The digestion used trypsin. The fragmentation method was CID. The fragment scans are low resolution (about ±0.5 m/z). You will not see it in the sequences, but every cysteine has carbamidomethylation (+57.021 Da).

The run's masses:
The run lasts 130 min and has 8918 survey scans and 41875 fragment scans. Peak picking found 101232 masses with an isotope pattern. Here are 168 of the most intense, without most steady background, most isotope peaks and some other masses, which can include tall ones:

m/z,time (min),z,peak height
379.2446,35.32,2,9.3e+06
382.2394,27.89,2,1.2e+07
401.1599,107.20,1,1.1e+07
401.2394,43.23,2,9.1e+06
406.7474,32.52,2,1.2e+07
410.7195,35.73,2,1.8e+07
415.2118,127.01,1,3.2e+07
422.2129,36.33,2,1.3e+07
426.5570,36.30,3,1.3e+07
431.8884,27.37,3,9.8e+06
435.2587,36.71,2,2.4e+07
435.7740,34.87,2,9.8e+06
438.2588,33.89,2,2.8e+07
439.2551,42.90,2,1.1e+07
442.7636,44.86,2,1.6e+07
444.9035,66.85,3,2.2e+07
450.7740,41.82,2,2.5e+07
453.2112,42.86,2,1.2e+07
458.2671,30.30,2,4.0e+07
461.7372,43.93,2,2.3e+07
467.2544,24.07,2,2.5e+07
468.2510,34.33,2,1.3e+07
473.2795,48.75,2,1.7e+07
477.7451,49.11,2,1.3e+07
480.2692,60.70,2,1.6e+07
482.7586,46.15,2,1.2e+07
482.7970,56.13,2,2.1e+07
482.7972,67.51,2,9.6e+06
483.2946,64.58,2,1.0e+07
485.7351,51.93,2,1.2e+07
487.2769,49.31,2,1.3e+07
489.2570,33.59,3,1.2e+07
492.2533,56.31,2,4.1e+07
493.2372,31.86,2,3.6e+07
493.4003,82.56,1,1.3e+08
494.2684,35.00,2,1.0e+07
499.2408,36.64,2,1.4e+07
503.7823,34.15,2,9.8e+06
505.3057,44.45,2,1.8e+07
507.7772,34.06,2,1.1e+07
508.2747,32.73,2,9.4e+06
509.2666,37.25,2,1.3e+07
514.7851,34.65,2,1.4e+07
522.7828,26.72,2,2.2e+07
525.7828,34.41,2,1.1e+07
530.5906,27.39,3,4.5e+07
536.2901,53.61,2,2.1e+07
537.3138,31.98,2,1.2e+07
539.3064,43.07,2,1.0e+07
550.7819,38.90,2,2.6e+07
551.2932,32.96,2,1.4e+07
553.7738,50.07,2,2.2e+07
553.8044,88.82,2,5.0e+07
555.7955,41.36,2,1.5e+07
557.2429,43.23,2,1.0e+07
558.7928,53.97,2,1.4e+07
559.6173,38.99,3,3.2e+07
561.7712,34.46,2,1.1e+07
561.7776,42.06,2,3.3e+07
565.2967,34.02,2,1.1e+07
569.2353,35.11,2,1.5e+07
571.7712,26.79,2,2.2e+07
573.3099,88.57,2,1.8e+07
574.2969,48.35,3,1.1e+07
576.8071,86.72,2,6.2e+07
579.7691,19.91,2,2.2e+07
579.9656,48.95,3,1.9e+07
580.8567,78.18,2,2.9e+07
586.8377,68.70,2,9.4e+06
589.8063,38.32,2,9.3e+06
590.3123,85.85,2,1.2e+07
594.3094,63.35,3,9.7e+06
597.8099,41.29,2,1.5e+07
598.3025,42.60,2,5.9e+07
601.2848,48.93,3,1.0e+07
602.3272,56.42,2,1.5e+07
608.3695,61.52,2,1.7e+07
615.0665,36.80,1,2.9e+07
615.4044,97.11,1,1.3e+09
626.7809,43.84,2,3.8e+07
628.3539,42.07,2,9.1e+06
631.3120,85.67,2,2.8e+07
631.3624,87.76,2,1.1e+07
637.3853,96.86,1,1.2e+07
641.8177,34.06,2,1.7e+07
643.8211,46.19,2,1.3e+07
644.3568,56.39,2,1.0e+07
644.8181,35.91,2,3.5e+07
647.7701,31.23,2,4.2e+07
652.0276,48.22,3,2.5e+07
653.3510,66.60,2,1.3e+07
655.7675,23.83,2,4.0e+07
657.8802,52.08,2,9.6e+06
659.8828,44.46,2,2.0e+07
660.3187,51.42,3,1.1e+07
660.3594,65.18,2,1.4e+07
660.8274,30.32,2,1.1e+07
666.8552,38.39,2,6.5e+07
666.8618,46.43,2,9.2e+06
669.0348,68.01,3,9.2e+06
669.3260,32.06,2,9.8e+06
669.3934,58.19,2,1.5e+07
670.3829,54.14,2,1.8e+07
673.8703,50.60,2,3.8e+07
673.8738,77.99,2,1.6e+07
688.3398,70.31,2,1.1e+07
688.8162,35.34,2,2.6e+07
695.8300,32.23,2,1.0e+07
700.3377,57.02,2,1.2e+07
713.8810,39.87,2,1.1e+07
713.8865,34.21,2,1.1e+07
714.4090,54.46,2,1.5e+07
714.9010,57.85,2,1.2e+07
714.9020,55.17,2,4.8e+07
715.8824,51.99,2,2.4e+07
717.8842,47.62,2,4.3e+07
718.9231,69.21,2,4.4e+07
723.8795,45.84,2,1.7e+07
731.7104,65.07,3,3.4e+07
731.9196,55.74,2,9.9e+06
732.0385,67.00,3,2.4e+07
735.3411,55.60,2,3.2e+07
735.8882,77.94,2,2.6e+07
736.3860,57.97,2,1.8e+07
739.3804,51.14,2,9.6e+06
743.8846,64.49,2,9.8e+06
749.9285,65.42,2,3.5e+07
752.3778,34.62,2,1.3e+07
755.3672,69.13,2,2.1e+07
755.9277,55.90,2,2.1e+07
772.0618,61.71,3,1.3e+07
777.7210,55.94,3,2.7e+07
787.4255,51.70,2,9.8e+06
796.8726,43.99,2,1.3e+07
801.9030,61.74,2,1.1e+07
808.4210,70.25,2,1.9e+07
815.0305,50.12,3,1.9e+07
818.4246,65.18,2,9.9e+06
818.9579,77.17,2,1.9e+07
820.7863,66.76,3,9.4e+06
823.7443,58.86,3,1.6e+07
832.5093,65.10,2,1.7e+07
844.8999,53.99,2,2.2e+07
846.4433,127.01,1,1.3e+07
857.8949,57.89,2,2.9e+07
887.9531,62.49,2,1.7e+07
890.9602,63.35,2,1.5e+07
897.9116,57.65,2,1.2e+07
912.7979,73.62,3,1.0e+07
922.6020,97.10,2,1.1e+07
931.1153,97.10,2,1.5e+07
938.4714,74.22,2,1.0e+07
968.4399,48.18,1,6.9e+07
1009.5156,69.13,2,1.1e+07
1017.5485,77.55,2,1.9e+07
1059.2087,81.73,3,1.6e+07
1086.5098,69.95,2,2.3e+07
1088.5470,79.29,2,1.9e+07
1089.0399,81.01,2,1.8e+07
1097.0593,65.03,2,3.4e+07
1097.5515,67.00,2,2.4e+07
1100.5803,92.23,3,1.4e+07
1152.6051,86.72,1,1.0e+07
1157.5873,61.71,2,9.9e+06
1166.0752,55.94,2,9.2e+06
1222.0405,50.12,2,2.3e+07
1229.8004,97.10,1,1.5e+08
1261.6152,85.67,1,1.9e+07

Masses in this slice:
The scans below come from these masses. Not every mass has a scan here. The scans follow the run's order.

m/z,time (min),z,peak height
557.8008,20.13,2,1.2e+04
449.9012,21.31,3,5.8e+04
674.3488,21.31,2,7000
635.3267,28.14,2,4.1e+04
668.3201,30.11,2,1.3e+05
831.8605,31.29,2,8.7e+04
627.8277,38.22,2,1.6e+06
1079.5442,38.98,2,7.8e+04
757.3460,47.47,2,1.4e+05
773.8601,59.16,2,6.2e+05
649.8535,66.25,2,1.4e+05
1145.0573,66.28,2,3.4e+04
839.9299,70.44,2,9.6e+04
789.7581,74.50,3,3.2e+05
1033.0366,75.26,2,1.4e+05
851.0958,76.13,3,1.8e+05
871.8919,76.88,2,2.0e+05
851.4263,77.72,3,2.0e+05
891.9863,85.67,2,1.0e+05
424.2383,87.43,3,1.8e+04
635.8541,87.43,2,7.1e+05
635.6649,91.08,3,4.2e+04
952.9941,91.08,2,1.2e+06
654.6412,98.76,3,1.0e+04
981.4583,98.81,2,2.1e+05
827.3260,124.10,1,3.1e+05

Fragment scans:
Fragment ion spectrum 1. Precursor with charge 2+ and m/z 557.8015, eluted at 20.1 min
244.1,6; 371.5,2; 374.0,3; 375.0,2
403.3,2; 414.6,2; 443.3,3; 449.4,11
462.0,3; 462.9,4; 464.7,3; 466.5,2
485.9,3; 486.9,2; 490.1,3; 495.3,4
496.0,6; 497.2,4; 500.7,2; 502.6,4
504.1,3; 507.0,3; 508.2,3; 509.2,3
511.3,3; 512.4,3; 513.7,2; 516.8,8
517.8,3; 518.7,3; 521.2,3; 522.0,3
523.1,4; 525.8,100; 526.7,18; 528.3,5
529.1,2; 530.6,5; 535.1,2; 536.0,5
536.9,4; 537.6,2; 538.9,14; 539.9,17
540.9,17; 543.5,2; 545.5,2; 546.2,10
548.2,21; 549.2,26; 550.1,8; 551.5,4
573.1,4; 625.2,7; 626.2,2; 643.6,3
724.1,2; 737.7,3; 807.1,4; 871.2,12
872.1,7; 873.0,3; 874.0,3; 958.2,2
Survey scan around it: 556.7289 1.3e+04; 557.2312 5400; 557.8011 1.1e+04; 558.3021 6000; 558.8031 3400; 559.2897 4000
Matches:
* RPIEEVM(ox)PK - weak
Peak identities:
| m/z | ion |
|---|---|
| 244.1 | y2 |
| 374.0 | y3-17 |
| 490.1 | y4 |
| 496.0 | b4 |
| 625.2 | b5 |
| 626.2 | b5+i |
| 871.2 | b7 |
| 872.1 | b7+i |

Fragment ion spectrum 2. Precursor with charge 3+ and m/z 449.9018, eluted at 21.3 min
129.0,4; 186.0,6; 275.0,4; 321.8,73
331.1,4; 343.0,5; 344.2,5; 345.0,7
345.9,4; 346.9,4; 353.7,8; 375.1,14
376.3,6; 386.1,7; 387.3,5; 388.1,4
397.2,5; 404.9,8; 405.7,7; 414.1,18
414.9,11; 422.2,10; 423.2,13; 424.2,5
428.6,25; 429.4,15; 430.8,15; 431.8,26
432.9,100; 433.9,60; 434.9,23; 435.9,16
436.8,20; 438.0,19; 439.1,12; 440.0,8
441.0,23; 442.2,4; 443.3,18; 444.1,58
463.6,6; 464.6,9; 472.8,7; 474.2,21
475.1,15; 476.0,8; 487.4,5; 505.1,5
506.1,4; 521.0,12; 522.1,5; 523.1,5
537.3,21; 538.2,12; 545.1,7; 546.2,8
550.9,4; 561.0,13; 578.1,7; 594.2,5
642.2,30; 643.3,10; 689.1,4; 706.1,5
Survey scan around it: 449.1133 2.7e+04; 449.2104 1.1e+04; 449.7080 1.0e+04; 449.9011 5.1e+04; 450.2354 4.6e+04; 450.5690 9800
Matches:
* CNM(ox)VGKPAVVTR - very strong
Peak identities:
| m/z | ion |
|---|---|
| 275.0 | b2 |
| 321.8 | y6^2 |
| 353.7 | b6^2 |
| 375.1 | y3 |
| 414.1 | y8^2 |
| 422.2 | b3 |
| 428.6 | b8-18^2 |
| 444.1 | p-18^3 |
| 463.6 | y9^2 |
| 474.2 | y4 |
| 521.0 | b4 |
| 522.1 | b4+i |
| 545.1 | y5 |
| 561.0 | b5-17 |
| 578.1 | b5 |
| 594.2 | y11^2 |
| 642.2 | y6 |
| 643.3 | y6+i |
| 706.1 | b6 |

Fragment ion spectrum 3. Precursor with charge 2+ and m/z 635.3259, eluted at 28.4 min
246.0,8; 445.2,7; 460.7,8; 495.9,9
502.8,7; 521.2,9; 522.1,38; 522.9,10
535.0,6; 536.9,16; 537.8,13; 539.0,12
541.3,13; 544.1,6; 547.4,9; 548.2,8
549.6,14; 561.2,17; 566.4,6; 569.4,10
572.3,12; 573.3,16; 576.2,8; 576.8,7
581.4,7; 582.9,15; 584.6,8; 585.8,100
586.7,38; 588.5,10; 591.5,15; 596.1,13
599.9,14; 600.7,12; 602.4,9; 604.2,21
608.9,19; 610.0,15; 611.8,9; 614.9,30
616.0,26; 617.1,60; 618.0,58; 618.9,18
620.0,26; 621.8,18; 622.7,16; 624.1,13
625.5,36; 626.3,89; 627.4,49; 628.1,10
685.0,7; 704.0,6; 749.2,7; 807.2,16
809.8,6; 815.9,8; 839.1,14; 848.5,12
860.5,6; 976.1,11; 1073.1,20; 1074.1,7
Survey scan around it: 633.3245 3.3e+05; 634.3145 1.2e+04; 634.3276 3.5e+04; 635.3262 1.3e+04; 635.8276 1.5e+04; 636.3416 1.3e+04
Matches:
* VPPNSASLEEAR - very weak
Peak identities:
| m/z | ion |
|---|---|
| 246.0 | y2 |
| 566.4 | b6 |
| 576.8 | y11-18^2 |
| 585.8 | y11^2 |
| 617.1 | y5 |
| 626.3 | p-18^2 |

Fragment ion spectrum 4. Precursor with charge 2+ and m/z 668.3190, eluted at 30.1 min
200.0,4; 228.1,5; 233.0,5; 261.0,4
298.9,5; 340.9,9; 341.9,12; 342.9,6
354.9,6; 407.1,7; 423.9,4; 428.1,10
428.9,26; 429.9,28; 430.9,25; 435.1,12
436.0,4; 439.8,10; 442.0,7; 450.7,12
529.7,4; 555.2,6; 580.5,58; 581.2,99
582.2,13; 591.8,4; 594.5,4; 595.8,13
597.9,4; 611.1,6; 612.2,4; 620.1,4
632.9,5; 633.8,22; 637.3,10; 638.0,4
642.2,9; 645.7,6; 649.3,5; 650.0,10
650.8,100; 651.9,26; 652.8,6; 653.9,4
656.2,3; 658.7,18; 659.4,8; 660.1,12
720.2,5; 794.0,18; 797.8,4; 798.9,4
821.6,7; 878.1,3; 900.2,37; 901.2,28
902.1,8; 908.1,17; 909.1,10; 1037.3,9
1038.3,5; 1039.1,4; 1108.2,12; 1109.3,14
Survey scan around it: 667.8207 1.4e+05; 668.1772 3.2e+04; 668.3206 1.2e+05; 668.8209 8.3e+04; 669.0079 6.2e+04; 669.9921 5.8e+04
Matches:
* NLAESTTDEDLK - strong
Peak identities:
| m/z | ion |
|---|---|
| 200.0 | a2 |
| 228.1 | b2 |
| 298.9 | b3 |
| 428.1 | b4 |
| 611.1 | y11^2 |
| 720.2 | y6 |
| 908.1 | y8 |
| 909.1 | y8+i |
| 1037.3 | y9 |
| 1038.3 | y9+i |
| 1108.2 | y10 |

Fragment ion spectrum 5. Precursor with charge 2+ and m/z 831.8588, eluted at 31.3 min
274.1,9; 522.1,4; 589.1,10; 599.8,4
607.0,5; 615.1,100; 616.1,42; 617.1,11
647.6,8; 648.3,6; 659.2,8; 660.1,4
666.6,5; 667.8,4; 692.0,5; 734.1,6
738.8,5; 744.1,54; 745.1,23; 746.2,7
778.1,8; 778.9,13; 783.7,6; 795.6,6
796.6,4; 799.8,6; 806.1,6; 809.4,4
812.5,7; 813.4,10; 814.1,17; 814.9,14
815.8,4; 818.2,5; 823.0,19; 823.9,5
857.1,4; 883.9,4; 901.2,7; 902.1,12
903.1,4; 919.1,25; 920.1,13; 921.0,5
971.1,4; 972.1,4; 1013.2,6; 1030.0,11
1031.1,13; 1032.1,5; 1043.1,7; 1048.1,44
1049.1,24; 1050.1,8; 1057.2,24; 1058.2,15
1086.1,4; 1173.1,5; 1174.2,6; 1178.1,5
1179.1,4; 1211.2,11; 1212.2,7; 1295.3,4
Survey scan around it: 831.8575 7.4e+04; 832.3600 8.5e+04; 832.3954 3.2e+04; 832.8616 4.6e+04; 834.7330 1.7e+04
Matches:
* ADTDSSDNIEPEDVR - very strong
Peak identities:
| m/z | ion |
|---|---|
| 274.1 | y2 |
| 615.1 | y5 |
| 616.1 | y5+i |
| 692.0 | b7 |
| 738.8 | y13^2 |
| 744.1 | y6 |
| 745.1 | y6+i |
| 778.1 | a8 |
| 806.1 | b8 |
| 857.1 | y7 |
| 901.2 | b9-18 |
| 902.1 | b9-17 |
| 903.1 | b9-17+i |
| 919.1 | b9 |
| 920.1 | b9+i |
| 1030.0 | b10-18 |
| 1031.1 | b10-17 |
| 1032.1 | b10-17+i |
| 1048.1 | b10 |
| 1049.1 | b10+i |

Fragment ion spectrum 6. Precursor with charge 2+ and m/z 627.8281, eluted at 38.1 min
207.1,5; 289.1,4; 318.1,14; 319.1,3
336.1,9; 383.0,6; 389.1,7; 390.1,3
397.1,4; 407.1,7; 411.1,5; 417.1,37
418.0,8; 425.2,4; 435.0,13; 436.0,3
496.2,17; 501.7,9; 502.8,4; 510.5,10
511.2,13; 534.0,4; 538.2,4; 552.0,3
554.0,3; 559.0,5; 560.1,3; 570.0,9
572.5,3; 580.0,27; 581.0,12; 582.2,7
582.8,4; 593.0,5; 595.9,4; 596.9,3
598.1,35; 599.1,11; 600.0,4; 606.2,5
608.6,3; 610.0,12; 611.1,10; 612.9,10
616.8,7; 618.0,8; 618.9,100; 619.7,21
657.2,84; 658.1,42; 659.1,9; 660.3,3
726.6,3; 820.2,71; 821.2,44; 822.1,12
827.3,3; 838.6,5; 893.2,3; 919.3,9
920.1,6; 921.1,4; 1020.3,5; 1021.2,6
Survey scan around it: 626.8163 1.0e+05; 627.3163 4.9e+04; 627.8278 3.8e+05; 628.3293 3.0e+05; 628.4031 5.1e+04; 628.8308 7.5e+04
Matches:
* YATVYPTGINR - very strong
Peak identities:
| m/z | ion |
|---|---|
| 318.1 | b3-18 |
| 336.1 | b3 |
| 407.1 | a4 |
| 417.1 | b4-18 |
| 418.0 | b4-18+i |
| 435.0 | b4 |
| 436.0 | b4+i |
| 501.7 | y9-18^2 |
| 510.5 | y9^2 |
| 580.0 | b5-18 |
| 581.0 | b5-18+i |
| 598.1 | b5 |
| 599.1 | b5+i |
| 618.9 | p-18^2 |
| 657.2 | y6 |
| 658.1 | y6+i |
| 820.2 | y7 |
| 821.2 | y7+i |
| 919.3 | y8 |
| 920.1 | y8+i |
| 1020.3 | y9 |

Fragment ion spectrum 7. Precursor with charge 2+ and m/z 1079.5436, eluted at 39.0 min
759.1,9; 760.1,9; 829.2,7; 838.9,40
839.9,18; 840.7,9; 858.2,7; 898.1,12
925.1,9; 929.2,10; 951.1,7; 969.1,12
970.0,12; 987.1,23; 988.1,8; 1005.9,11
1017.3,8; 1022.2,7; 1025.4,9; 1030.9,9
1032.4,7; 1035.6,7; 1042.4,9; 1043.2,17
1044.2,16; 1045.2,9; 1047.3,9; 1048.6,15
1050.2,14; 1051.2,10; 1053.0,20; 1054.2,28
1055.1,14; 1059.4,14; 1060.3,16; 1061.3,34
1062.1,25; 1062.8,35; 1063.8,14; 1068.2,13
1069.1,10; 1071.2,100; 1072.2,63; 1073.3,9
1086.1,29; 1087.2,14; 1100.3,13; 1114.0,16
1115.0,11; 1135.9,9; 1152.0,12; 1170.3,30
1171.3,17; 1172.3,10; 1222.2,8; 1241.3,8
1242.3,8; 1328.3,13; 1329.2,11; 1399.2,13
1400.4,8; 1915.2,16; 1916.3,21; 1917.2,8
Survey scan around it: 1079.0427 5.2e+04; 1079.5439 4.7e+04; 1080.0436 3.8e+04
Matches: unknown

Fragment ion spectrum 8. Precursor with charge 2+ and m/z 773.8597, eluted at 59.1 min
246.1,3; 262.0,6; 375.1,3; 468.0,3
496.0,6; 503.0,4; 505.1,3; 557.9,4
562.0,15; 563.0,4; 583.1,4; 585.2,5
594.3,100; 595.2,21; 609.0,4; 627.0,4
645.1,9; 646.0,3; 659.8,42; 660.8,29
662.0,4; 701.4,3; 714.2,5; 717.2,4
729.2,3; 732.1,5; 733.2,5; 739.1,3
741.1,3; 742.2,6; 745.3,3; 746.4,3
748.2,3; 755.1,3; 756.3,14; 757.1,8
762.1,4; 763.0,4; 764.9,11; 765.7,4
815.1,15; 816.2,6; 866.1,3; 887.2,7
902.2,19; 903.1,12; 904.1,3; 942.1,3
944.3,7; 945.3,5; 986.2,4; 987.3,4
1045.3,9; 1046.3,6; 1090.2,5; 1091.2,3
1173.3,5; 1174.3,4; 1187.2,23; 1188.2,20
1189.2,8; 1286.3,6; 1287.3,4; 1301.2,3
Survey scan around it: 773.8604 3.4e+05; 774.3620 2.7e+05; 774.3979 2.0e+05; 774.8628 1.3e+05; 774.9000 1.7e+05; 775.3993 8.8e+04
Matches:
* IDMPGMSPEDLDVK - very strong
Peak identities:
| m/z | ion |
|---|---|
| 246.1 | y2 |
| 496.0 | b5-18 |
| 594.3 | y11^2 |
| 627.0 | b6-18 |
| 645.1 | b6 |
| 646.0 | b6+i |
| 659.8 | y12^2 |
| 714.2 | b7-18 |
| 717.2 | y13^2 |
| 732.1 | b7 |
| 764.9 | p-18^2 |
| 815.1 | y7 |
| 816.2 | y7+i |
| 902.2 | y8 |
| 903.1 | y8+i |
| 1045.3 | a10 |
| 1090.2 | y10 |
| 1091.2 | y10+i |
| 1187.2 | y11 |
| 1188.2 | y11+i |

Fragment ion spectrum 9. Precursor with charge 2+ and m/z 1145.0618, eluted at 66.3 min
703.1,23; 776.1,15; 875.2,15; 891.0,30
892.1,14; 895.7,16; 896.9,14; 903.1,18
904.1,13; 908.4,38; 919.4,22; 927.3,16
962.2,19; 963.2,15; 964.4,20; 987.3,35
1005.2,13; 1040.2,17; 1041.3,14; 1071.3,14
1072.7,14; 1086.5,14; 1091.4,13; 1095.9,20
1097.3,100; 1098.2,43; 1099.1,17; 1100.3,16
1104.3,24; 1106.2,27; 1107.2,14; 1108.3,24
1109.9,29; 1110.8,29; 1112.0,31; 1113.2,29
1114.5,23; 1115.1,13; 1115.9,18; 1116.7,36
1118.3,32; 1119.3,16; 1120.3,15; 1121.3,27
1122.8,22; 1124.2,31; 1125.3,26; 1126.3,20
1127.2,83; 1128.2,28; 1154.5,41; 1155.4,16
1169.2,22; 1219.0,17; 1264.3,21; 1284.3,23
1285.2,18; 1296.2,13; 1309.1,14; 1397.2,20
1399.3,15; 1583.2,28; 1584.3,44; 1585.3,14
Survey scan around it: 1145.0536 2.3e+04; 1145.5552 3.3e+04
Matches: none found

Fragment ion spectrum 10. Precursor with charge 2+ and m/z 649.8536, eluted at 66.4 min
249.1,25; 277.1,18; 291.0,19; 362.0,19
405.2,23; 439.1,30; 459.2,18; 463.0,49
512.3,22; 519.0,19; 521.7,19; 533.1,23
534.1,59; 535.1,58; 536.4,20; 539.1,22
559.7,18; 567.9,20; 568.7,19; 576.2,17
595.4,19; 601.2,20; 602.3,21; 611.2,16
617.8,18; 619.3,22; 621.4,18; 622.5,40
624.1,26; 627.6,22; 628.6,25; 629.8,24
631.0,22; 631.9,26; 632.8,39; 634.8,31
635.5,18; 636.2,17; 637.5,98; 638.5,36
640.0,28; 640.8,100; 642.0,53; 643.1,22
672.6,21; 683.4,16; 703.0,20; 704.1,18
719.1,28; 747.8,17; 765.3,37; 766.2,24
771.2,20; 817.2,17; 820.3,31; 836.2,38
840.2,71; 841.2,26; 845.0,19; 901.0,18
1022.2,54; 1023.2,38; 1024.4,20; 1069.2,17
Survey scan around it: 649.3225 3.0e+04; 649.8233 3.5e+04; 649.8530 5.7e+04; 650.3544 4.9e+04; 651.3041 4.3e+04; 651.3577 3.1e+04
Matches:
* YIDFLLATASGK - very strong
Peak identities:
| m/z | ion |
|---|---|
| 249.1 | a2 |
| 277.1 | b2 |
| 291.0 | y3 |
| 362.0 | y4 |
| 463.0 | y5 |
| 534.1 | y6 |
| 539.1 | b4 |
| 624.1 | a5 |
| 640.8 | p-18^2 |
| 765.3 | b6 |
| 836.2 | b7 |
| 1022.2 | y10 |
| 1023.2 | y10+i |

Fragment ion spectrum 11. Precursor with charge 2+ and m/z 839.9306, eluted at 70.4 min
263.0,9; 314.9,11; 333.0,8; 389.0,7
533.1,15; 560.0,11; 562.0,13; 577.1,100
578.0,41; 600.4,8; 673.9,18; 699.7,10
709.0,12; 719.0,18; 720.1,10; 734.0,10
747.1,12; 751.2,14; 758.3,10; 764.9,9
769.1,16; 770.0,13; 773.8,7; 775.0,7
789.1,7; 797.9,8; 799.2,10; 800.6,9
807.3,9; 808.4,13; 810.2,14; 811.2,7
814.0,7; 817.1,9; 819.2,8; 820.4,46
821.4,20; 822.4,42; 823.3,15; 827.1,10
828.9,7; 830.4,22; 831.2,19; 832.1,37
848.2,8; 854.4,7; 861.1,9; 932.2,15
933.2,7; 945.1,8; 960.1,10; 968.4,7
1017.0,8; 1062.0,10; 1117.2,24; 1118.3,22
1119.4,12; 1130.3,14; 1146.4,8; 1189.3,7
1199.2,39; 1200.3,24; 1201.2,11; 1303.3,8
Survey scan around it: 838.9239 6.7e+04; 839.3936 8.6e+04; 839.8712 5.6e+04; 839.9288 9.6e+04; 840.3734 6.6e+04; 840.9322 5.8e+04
Matches:
* FDIDAN(deam)GILSVTAVDK - weak
Peak identities:
| m/z | ion |
|---|---|
| 263.0 | b2 |
| 533.1 | y5 |
| 562.0 | b5 |
| 719.0 | y7 |
| 720.1 | y7+i |
| 734.0 | b7 |
| 828.9 | b8-18 |
| 832.1 | y8 |
| 945.1 | y9 |
| 960.1 | b9 |
| 1117.2 | y11 |
| 1118.3 | y11+i |
| 1146.4 | b11 |
| 1303.3 | y13 |

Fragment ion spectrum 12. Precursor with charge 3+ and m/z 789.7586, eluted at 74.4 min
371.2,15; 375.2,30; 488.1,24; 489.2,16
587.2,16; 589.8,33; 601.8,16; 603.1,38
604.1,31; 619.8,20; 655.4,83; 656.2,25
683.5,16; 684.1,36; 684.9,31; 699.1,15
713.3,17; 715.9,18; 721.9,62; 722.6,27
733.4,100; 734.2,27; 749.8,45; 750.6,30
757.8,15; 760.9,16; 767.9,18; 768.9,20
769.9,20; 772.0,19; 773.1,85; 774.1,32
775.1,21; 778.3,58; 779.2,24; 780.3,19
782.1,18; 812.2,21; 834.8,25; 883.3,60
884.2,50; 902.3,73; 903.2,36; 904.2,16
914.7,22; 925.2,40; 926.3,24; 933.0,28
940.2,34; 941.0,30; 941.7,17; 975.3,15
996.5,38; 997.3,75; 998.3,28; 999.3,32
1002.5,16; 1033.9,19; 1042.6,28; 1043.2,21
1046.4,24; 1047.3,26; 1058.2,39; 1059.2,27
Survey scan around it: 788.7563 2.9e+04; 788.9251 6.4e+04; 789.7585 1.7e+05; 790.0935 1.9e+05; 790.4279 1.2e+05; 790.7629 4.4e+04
Matches:
* ALVSPACLIAQNAGVEGEVIVEK - very strong
Peak identities:
| m/z | ion |
|---|---|
| 371.2 | b4 |
| 375.2 | y3 |
| 488.1 | y4 |
| 587.2 | y5 |
| 619.8 | b12^2 |
| 655.4 | b13^2 |
| 684.1 | b14^2 |
| 699.1 | b7 |
| 721.9 | y14^2 |
| 733.4 | b15^2 |
| 773.1 | y7 |
| 774.1 | y7+i |
| 778.3 | y15^2 |
| 812.2 | b8 |
| 834.8 | y16^2 |
| 902.3 | y8 |
| 903.2 | y8+i |
| 914.7 | y17^2 |
| 925.2 | b9 |
| 926.3 | b9+i |
| 940.2 | b19^2 |
| 997.3 | b20^2 |
| 999.3 | y19^2 |
| 1042.6 | y20^2 |
| 1046.4 | b21^2 |
| 1058.2 | y10 |
| 1059.2 | y10+i |

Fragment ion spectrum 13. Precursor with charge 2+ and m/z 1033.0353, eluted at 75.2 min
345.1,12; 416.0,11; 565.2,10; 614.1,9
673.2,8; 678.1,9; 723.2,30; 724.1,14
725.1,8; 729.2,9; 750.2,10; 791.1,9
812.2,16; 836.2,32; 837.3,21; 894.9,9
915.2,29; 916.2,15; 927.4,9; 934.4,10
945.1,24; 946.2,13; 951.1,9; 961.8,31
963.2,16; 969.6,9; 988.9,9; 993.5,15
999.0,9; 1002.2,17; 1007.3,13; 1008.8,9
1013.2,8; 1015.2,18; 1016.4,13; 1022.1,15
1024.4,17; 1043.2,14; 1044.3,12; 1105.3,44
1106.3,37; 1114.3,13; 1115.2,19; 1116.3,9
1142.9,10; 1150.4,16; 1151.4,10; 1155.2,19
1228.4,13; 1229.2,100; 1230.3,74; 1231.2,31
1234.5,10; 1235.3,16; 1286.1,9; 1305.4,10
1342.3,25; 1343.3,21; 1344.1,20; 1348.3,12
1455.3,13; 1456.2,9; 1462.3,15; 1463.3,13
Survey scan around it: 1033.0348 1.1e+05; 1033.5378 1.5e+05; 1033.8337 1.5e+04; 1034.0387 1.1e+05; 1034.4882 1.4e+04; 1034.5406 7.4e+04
Matches:
* LYGEFLIN(deam)AQGEDVVAGIR - strong
Peak identities:
| m/z | ion |
|---|---|
| 345.1 | y3 |
| 416.0 | y4 |
| 614.1 | y6 |
| 723.2 | b6 |
| 724.1 | b6+i |
| 729.2 | y7 |
| 836.2 | b7 |
| 837.3 | b7+i |
| 894.9 | y17^2 |
| 915.2 | y9 |
| 916.2 | y9+i |
| 951.1 | b8 |
| 1022.1 | b9 |
| 1043.2 | y10 |
| 1114.3 | y11 |
| 1150.4 | b10 |
| 1151.4 | b10+i |
| 1229.2 | y12 |
| 1230.3 | y12+i |
| 1342.3 | y13 |
| 1343.3 | y13+i |

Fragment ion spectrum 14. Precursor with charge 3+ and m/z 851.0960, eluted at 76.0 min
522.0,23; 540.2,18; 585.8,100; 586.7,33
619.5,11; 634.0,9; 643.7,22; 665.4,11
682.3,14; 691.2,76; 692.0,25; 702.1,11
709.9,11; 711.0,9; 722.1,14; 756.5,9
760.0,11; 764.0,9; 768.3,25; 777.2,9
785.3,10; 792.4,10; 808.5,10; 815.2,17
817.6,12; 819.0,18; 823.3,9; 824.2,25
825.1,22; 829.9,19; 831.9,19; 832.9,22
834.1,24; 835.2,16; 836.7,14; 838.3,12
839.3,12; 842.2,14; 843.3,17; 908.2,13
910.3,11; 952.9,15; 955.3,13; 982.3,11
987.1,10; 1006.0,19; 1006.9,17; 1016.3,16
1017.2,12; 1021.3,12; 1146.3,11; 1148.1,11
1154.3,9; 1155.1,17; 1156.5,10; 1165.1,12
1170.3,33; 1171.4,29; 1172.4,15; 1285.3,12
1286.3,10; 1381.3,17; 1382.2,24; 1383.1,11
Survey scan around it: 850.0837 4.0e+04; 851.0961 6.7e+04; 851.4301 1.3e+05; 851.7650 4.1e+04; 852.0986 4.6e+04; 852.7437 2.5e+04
Matches:
* DKPAGAPETDNGLDPGYYAVFILK - strong
Peak identities:
| m/z | ion |
|---|---|
| 522.0 | b6-18 |
| 585.8 | y10^2 |
| 691.2 | b14^2 |
| 768.3 | b16^2 |
| 785.3 | y14^2 |
| 982.3 | b10 |
| 1016.3 | y8 or b20^2 |
| 1146.3 | b22^2 |
| 1154.3 | y22^2 |
| 1170.3 | y10 |
| 1171.4 | y10+i |
| 1285.3 | y11 |
| 1286.3 | y11+i |
| 1381.3 | b14 |

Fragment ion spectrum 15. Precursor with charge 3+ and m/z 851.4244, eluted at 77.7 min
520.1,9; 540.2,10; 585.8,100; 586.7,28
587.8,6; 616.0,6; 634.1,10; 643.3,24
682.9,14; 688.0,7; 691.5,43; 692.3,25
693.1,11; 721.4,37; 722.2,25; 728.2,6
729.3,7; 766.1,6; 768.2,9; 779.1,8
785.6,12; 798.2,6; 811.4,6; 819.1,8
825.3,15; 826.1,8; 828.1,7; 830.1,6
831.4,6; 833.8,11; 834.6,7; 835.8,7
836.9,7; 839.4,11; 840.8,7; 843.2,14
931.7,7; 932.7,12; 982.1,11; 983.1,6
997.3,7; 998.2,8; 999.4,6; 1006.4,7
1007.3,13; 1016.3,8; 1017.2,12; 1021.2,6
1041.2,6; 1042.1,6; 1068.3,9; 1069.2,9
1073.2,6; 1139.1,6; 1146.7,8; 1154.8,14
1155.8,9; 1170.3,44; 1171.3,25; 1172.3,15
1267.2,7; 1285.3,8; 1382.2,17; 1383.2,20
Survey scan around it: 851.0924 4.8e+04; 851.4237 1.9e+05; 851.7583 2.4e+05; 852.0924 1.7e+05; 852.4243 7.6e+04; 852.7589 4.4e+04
Relative to scan 14, the neutral mass is about 0.99 Da heavier. The peaks in common include scan 14's b10, b14^2, b22^2, y10, y10^2, y11, y14^2 and y22^2.
Matches:
* DKPAGAPETDN(deam)GLDPGYYAVFILK - strong
Peak identities:
| m/z | ion |
|---|---|
| 520.1 | y4 |
| 585.8 | y10^2 |
| 634.1 | b13^2 |
| 643.3 | y11^2 |
| 691.5 | b14^2 |
| 728.2 | y13^2 |
| 766.1 | b8 |
| 785.6 | y14^2 |
| 843.2 | y15^2 |
| 931.7 | b18^2 |
| 982.1 | b10 |
| 983.1 | b10+i |
| 1007.3 | y18^2 |
| 1016.3 | y8 |
| 1017.2 | b20^2 |
| 1069.2 | a11 |
| 1073.2 | y9 |
| 1146.7 | b22^2 |
| 1154.8 | y22^2 |
| 1170.3 | y10 |
| 1171.3 | y10+i |
| 1267.2 | b13 |
| 1285.3 | y11 |
| 1382.2 | b14 |

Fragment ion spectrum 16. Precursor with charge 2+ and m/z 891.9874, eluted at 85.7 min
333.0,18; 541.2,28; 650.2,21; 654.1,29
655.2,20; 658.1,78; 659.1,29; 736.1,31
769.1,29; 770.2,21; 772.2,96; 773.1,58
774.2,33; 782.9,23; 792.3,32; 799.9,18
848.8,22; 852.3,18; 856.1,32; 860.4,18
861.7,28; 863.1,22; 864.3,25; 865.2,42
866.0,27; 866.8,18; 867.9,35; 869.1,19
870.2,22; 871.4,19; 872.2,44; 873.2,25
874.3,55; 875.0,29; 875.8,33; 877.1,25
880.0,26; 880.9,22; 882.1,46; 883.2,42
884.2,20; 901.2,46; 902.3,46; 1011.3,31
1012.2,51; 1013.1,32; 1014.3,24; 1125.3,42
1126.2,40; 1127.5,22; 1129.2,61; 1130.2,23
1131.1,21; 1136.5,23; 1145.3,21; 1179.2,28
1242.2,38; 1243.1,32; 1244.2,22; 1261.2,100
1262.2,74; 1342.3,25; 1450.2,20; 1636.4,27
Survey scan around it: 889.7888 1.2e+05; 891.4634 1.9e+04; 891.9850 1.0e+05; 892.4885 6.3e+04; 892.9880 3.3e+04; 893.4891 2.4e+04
Matches:
* SLIQVLDLENPDLWK - very strong
Peak identities:
| m/z | ion |
|---|---|
| 333.0 | y2 |
| 541.2 | b5 |
| 654.1 | b6 |
| 658.1 | y5 |
| 659.1 | y5+i |
| 769.1 | b7 |
| 772.2 | y6 |
| 773.1 | y6+i |
| 864.3 | b8-18 |
| 882.1 | b8 |
| 901.2 | y7 |
| 1011.3 | b9 |
| 1125.3 | b10 |
| 1129.2 | y9 |
| 1130.2 | y9+i |
| 1242.2 | y10 |
| 1243.1 | y10+i |

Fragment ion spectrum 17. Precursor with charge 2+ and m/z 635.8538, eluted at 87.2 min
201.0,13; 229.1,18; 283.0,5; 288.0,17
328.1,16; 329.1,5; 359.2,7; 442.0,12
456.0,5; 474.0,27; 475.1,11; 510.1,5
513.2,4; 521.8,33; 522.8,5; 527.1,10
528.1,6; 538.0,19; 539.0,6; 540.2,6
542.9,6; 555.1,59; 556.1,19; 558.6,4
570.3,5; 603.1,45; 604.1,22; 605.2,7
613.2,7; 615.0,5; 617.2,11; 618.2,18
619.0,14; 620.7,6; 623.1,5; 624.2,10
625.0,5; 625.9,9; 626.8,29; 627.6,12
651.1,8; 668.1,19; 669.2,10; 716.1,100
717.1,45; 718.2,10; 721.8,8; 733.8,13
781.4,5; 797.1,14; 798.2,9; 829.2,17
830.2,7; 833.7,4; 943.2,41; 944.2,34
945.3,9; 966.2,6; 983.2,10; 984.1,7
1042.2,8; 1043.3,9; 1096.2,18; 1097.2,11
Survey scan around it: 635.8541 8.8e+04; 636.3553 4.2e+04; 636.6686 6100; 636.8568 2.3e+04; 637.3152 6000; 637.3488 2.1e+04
Matches:
* DLVNILEDAIR - very strong
Peak identities:
| m/z | ion |
|---|---|
| 201.0 | a2 |
| 229.1 | b2 |
| 288.0 | y2 |
| 328.1 | b3 |
| 359.2 | y3 |
| 442.0 | b4 |
| 456.0 | y4-18 |
| 474.0 | y4 |
| 475.1 | y4+i |
| 521.8 | y9^2 |
| 538.0 | b5-17 |
| 539.0 | b5-17+i |
| 555.1 | b5 |
| 556.1 | b5+i |
| 603.1 | y5 |
| 604.1 | y5+i |
| 626.8 | p-18^2 |
| 651.1 | b6-17 |
| 668.1 | b6 |
| 669.2 | b6+i |
| 716.1 | y6 |
| 717.1 | y6+i |
| 797.1 | b7 |
| 798.2 | b7+i |
| 829.2 | y7 |
| 830.2 | y7+i |
| 943.2 | y8 |
| 966.2 | b9-17 |
| 983.2 | b9 |
| 984.1 | b9+i |
| 1042.2 | y9 |
| 1096.2 | b10 |
| 1097.2 | b10+i |

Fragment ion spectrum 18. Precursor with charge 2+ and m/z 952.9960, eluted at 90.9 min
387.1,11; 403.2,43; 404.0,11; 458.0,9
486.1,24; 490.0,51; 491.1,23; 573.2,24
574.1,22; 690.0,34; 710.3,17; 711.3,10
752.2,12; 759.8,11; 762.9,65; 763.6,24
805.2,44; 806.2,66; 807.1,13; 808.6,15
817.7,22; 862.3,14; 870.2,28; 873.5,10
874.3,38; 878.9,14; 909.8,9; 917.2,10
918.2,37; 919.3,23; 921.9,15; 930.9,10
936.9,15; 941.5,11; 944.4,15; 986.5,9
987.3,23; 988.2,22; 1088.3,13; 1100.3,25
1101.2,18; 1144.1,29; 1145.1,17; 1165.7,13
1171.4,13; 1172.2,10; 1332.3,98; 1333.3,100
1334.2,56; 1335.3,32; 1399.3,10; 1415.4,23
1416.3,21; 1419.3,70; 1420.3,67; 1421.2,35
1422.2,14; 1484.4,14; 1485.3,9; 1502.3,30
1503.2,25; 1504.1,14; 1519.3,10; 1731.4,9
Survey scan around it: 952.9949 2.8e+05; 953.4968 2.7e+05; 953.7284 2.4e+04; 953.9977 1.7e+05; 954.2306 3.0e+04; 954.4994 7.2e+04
Matches:
* SALDVSPFGLIDSLSPMR - very strong
Peak identities:
| m/z | ion |
|---|---|
| 387.1 | b4 |
| 403.2 | y3 |
| 404.0 | y3+i |
| 458.0 | a5 |
| 486.1 | b5 |
| 490.0 | y4 |
| 573.2 | b6 |
| 690.0 | y6 |
| 710.3 | y13^2 |
| 759.8 | y14^2 |
| 805.2 | y7 |
| 874.3 | b9 |
| 918.2 | y8 |
| 919.3 | y8+i |
| 987.3 | b10 |
| 1088.3 | y10 |
| 1100.3 | b11 |
| 1101.2 | b11+i |
| 1332.3 | y12 |
| 1333.3 | y12+i |
| 1415.4 | b14 |
| 1416.3 | b14+i |
| 1419.3 | y13 |
| 1420.3 | y13+i |

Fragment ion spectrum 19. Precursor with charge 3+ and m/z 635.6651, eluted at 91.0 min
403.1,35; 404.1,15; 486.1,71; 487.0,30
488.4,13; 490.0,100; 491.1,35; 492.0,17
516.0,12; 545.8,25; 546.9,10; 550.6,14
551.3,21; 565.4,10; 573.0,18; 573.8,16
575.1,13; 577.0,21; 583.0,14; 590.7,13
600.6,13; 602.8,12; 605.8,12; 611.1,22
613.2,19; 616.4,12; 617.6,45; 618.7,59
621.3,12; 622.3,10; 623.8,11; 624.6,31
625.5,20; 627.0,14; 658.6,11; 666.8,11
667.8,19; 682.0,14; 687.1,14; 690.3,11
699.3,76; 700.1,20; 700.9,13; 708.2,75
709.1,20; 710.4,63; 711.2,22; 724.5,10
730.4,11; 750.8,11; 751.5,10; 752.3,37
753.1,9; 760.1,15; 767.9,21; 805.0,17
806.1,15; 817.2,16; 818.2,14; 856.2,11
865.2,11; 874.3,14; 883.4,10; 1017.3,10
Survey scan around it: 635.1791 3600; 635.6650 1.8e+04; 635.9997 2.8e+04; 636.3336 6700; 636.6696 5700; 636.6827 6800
Same neutral mass as scan 18, at another charge and at about the same time. Recurring here: that scan's b5, b9, y3, y4, y6 and y13^2.
Matches:
* SALDVSPFGLIDSLSPMR - very strong
Peak identities:
| m/z | ion |
|---|---|
| 403.1 | y3 |
| 486.1 | b5 |
| 487.0 | b5+i |
| 490.0 | y4 |
| 491.1 | y4+i |
| 618.7 | y11^2 |
| 666.8 | y12^2 |
| 690.3 | y6 |
| 699.3 | b14-18^2 |
| 708.2 | b14^2 |
| 710.4 | y13^2 |
| 752.3 | b15^2 |
| 817.2 | b8 or y15^2 |
| 874.3 | b9 |

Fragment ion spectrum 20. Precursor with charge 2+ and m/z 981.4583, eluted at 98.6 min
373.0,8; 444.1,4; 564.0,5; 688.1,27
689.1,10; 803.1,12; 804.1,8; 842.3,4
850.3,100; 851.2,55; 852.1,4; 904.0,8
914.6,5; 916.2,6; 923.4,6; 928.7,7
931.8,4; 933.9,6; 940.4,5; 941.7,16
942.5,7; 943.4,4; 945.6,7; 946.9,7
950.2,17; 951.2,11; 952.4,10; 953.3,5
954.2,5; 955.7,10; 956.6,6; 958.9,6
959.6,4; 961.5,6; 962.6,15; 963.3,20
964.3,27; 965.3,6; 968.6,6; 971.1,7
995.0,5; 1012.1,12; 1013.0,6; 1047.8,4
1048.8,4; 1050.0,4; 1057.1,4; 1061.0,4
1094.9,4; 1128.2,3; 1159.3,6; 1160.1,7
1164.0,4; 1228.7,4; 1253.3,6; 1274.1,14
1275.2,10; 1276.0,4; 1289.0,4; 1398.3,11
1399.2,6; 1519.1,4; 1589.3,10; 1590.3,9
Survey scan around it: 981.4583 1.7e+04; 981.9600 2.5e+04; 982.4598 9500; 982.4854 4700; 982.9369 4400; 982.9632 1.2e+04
Matches:
* DFPGFFSDVFDPFAPTR - very strong
Peak identities:
| m/z | ion |
|---|---|
| 373.0 | y3 |
| 444.1 | y4 |
| 564.0 | b5 |
| 688.1 | y6 |
| 689.1 | y6+i |
| 803.1 | y7 |
| 804.1 | y7+i |
| 850.3 | y15^2 |
| 950.2 | y8 |
| 951.2 | y8+i |
| 1012.1 | b9 |
| 1013.0 | b9+i |
| 1159.3 | b10 |
| 1274.1 | b11 |
| 1275.2 | b11+i |
| 1398.3 | y12 |
| 1399.2 | y12+i |
| 1589.3 | b14 |
| 1590.3 | b14+i |

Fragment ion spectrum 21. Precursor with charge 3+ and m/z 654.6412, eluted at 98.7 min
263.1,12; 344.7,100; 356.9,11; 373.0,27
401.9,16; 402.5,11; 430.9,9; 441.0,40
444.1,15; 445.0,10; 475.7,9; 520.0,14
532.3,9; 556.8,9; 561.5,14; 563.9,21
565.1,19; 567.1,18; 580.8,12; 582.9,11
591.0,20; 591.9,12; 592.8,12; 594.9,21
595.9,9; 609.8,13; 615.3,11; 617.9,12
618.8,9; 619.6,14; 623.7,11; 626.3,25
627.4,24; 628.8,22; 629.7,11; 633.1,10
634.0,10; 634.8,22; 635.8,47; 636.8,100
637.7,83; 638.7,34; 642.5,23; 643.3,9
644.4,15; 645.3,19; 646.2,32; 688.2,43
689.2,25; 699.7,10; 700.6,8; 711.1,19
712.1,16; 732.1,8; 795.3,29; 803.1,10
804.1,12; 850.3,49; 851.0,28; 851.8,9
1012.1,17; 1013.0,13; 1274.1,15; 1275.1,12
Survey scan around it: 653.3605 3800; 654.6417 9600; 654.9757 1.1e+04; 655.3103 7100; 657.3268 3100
Same neutral mass as scan 20, in a different charge state and at about the same time. The peaks in common include that scan's y3, y4, y6, y7 and y15^2.
Matches:
* DFPGFFSDVFDPFAPTR - very strong
Peak identities:
| m/z | ion |
|---|---|
| 263.1 | b2 |
| 344.7 | y6^2 |
| 373.0 | y3 |
| 444.1 | y4 |
| 475.7 | y8^2 |
| 582.9 | y10^2 |
| 591.0 | y5 |
| 626.3 | y11^2 |
| 628.8 | b11-18^2 |
| 688.2 | y6 |
| 689.2 | y6+i |
| 699.7 | y12^2 |
| 711.1 | b6 |
| 795.3 | b14^2 |
| 803.1 | y7 |
| 850.3 | y15^2 |

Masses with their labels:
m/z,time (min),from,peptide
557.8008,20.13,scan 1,RPIEEVM(ox)PK (only a guess)
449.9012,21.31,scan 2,CNM(ox)VGKPAVVTR
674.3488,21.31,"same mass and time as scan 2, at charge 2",CNM(ox)VGKPAVVTR
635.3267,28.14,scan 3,VPPNSASLEEAR (only a guess)
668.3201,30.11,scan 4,NLAESTTDEDLK
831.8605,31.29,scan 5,ADTDSSDNIEPEDVR
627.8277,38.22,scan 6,YATVYPTGINR
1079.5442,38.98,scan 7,unknown
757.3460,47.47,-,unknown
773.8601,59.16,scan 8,IDMPGMSPEDLDVK
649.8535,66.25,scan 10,YIDFLLATASGK
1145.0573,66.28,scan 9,unknown
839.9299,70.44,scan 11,FDIDAN(deam)GILSVTAVDK (only a guess)
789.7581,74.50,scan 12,ALVSPACLIAQNAGVEGEVIVEK
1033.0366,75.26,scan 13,LYGEFLIN(deam)AQGEDVVAGIR
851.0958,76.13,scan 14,DKPAGAPETDNGLDPGYYAVFILK
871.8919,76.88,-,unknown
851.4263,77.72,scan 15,DKPAGAPETDN(deam)GLDPGYYAVFILK
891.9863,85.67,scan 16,SLIQVLDLENPDLWK
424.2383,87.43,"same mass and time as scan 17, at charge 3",DLVNILEDAIR
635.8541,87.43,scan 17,DLVNILEDAIR
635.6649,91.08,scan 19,SALDVSPFGLIDSLSPMR
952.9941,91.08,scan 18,SALDVSPFGLIDSLSPMR
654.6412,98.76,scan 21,DFPGFFSDVFDPFAPTR
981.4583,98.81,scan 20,DFPGFFSDVFDPFAPTR
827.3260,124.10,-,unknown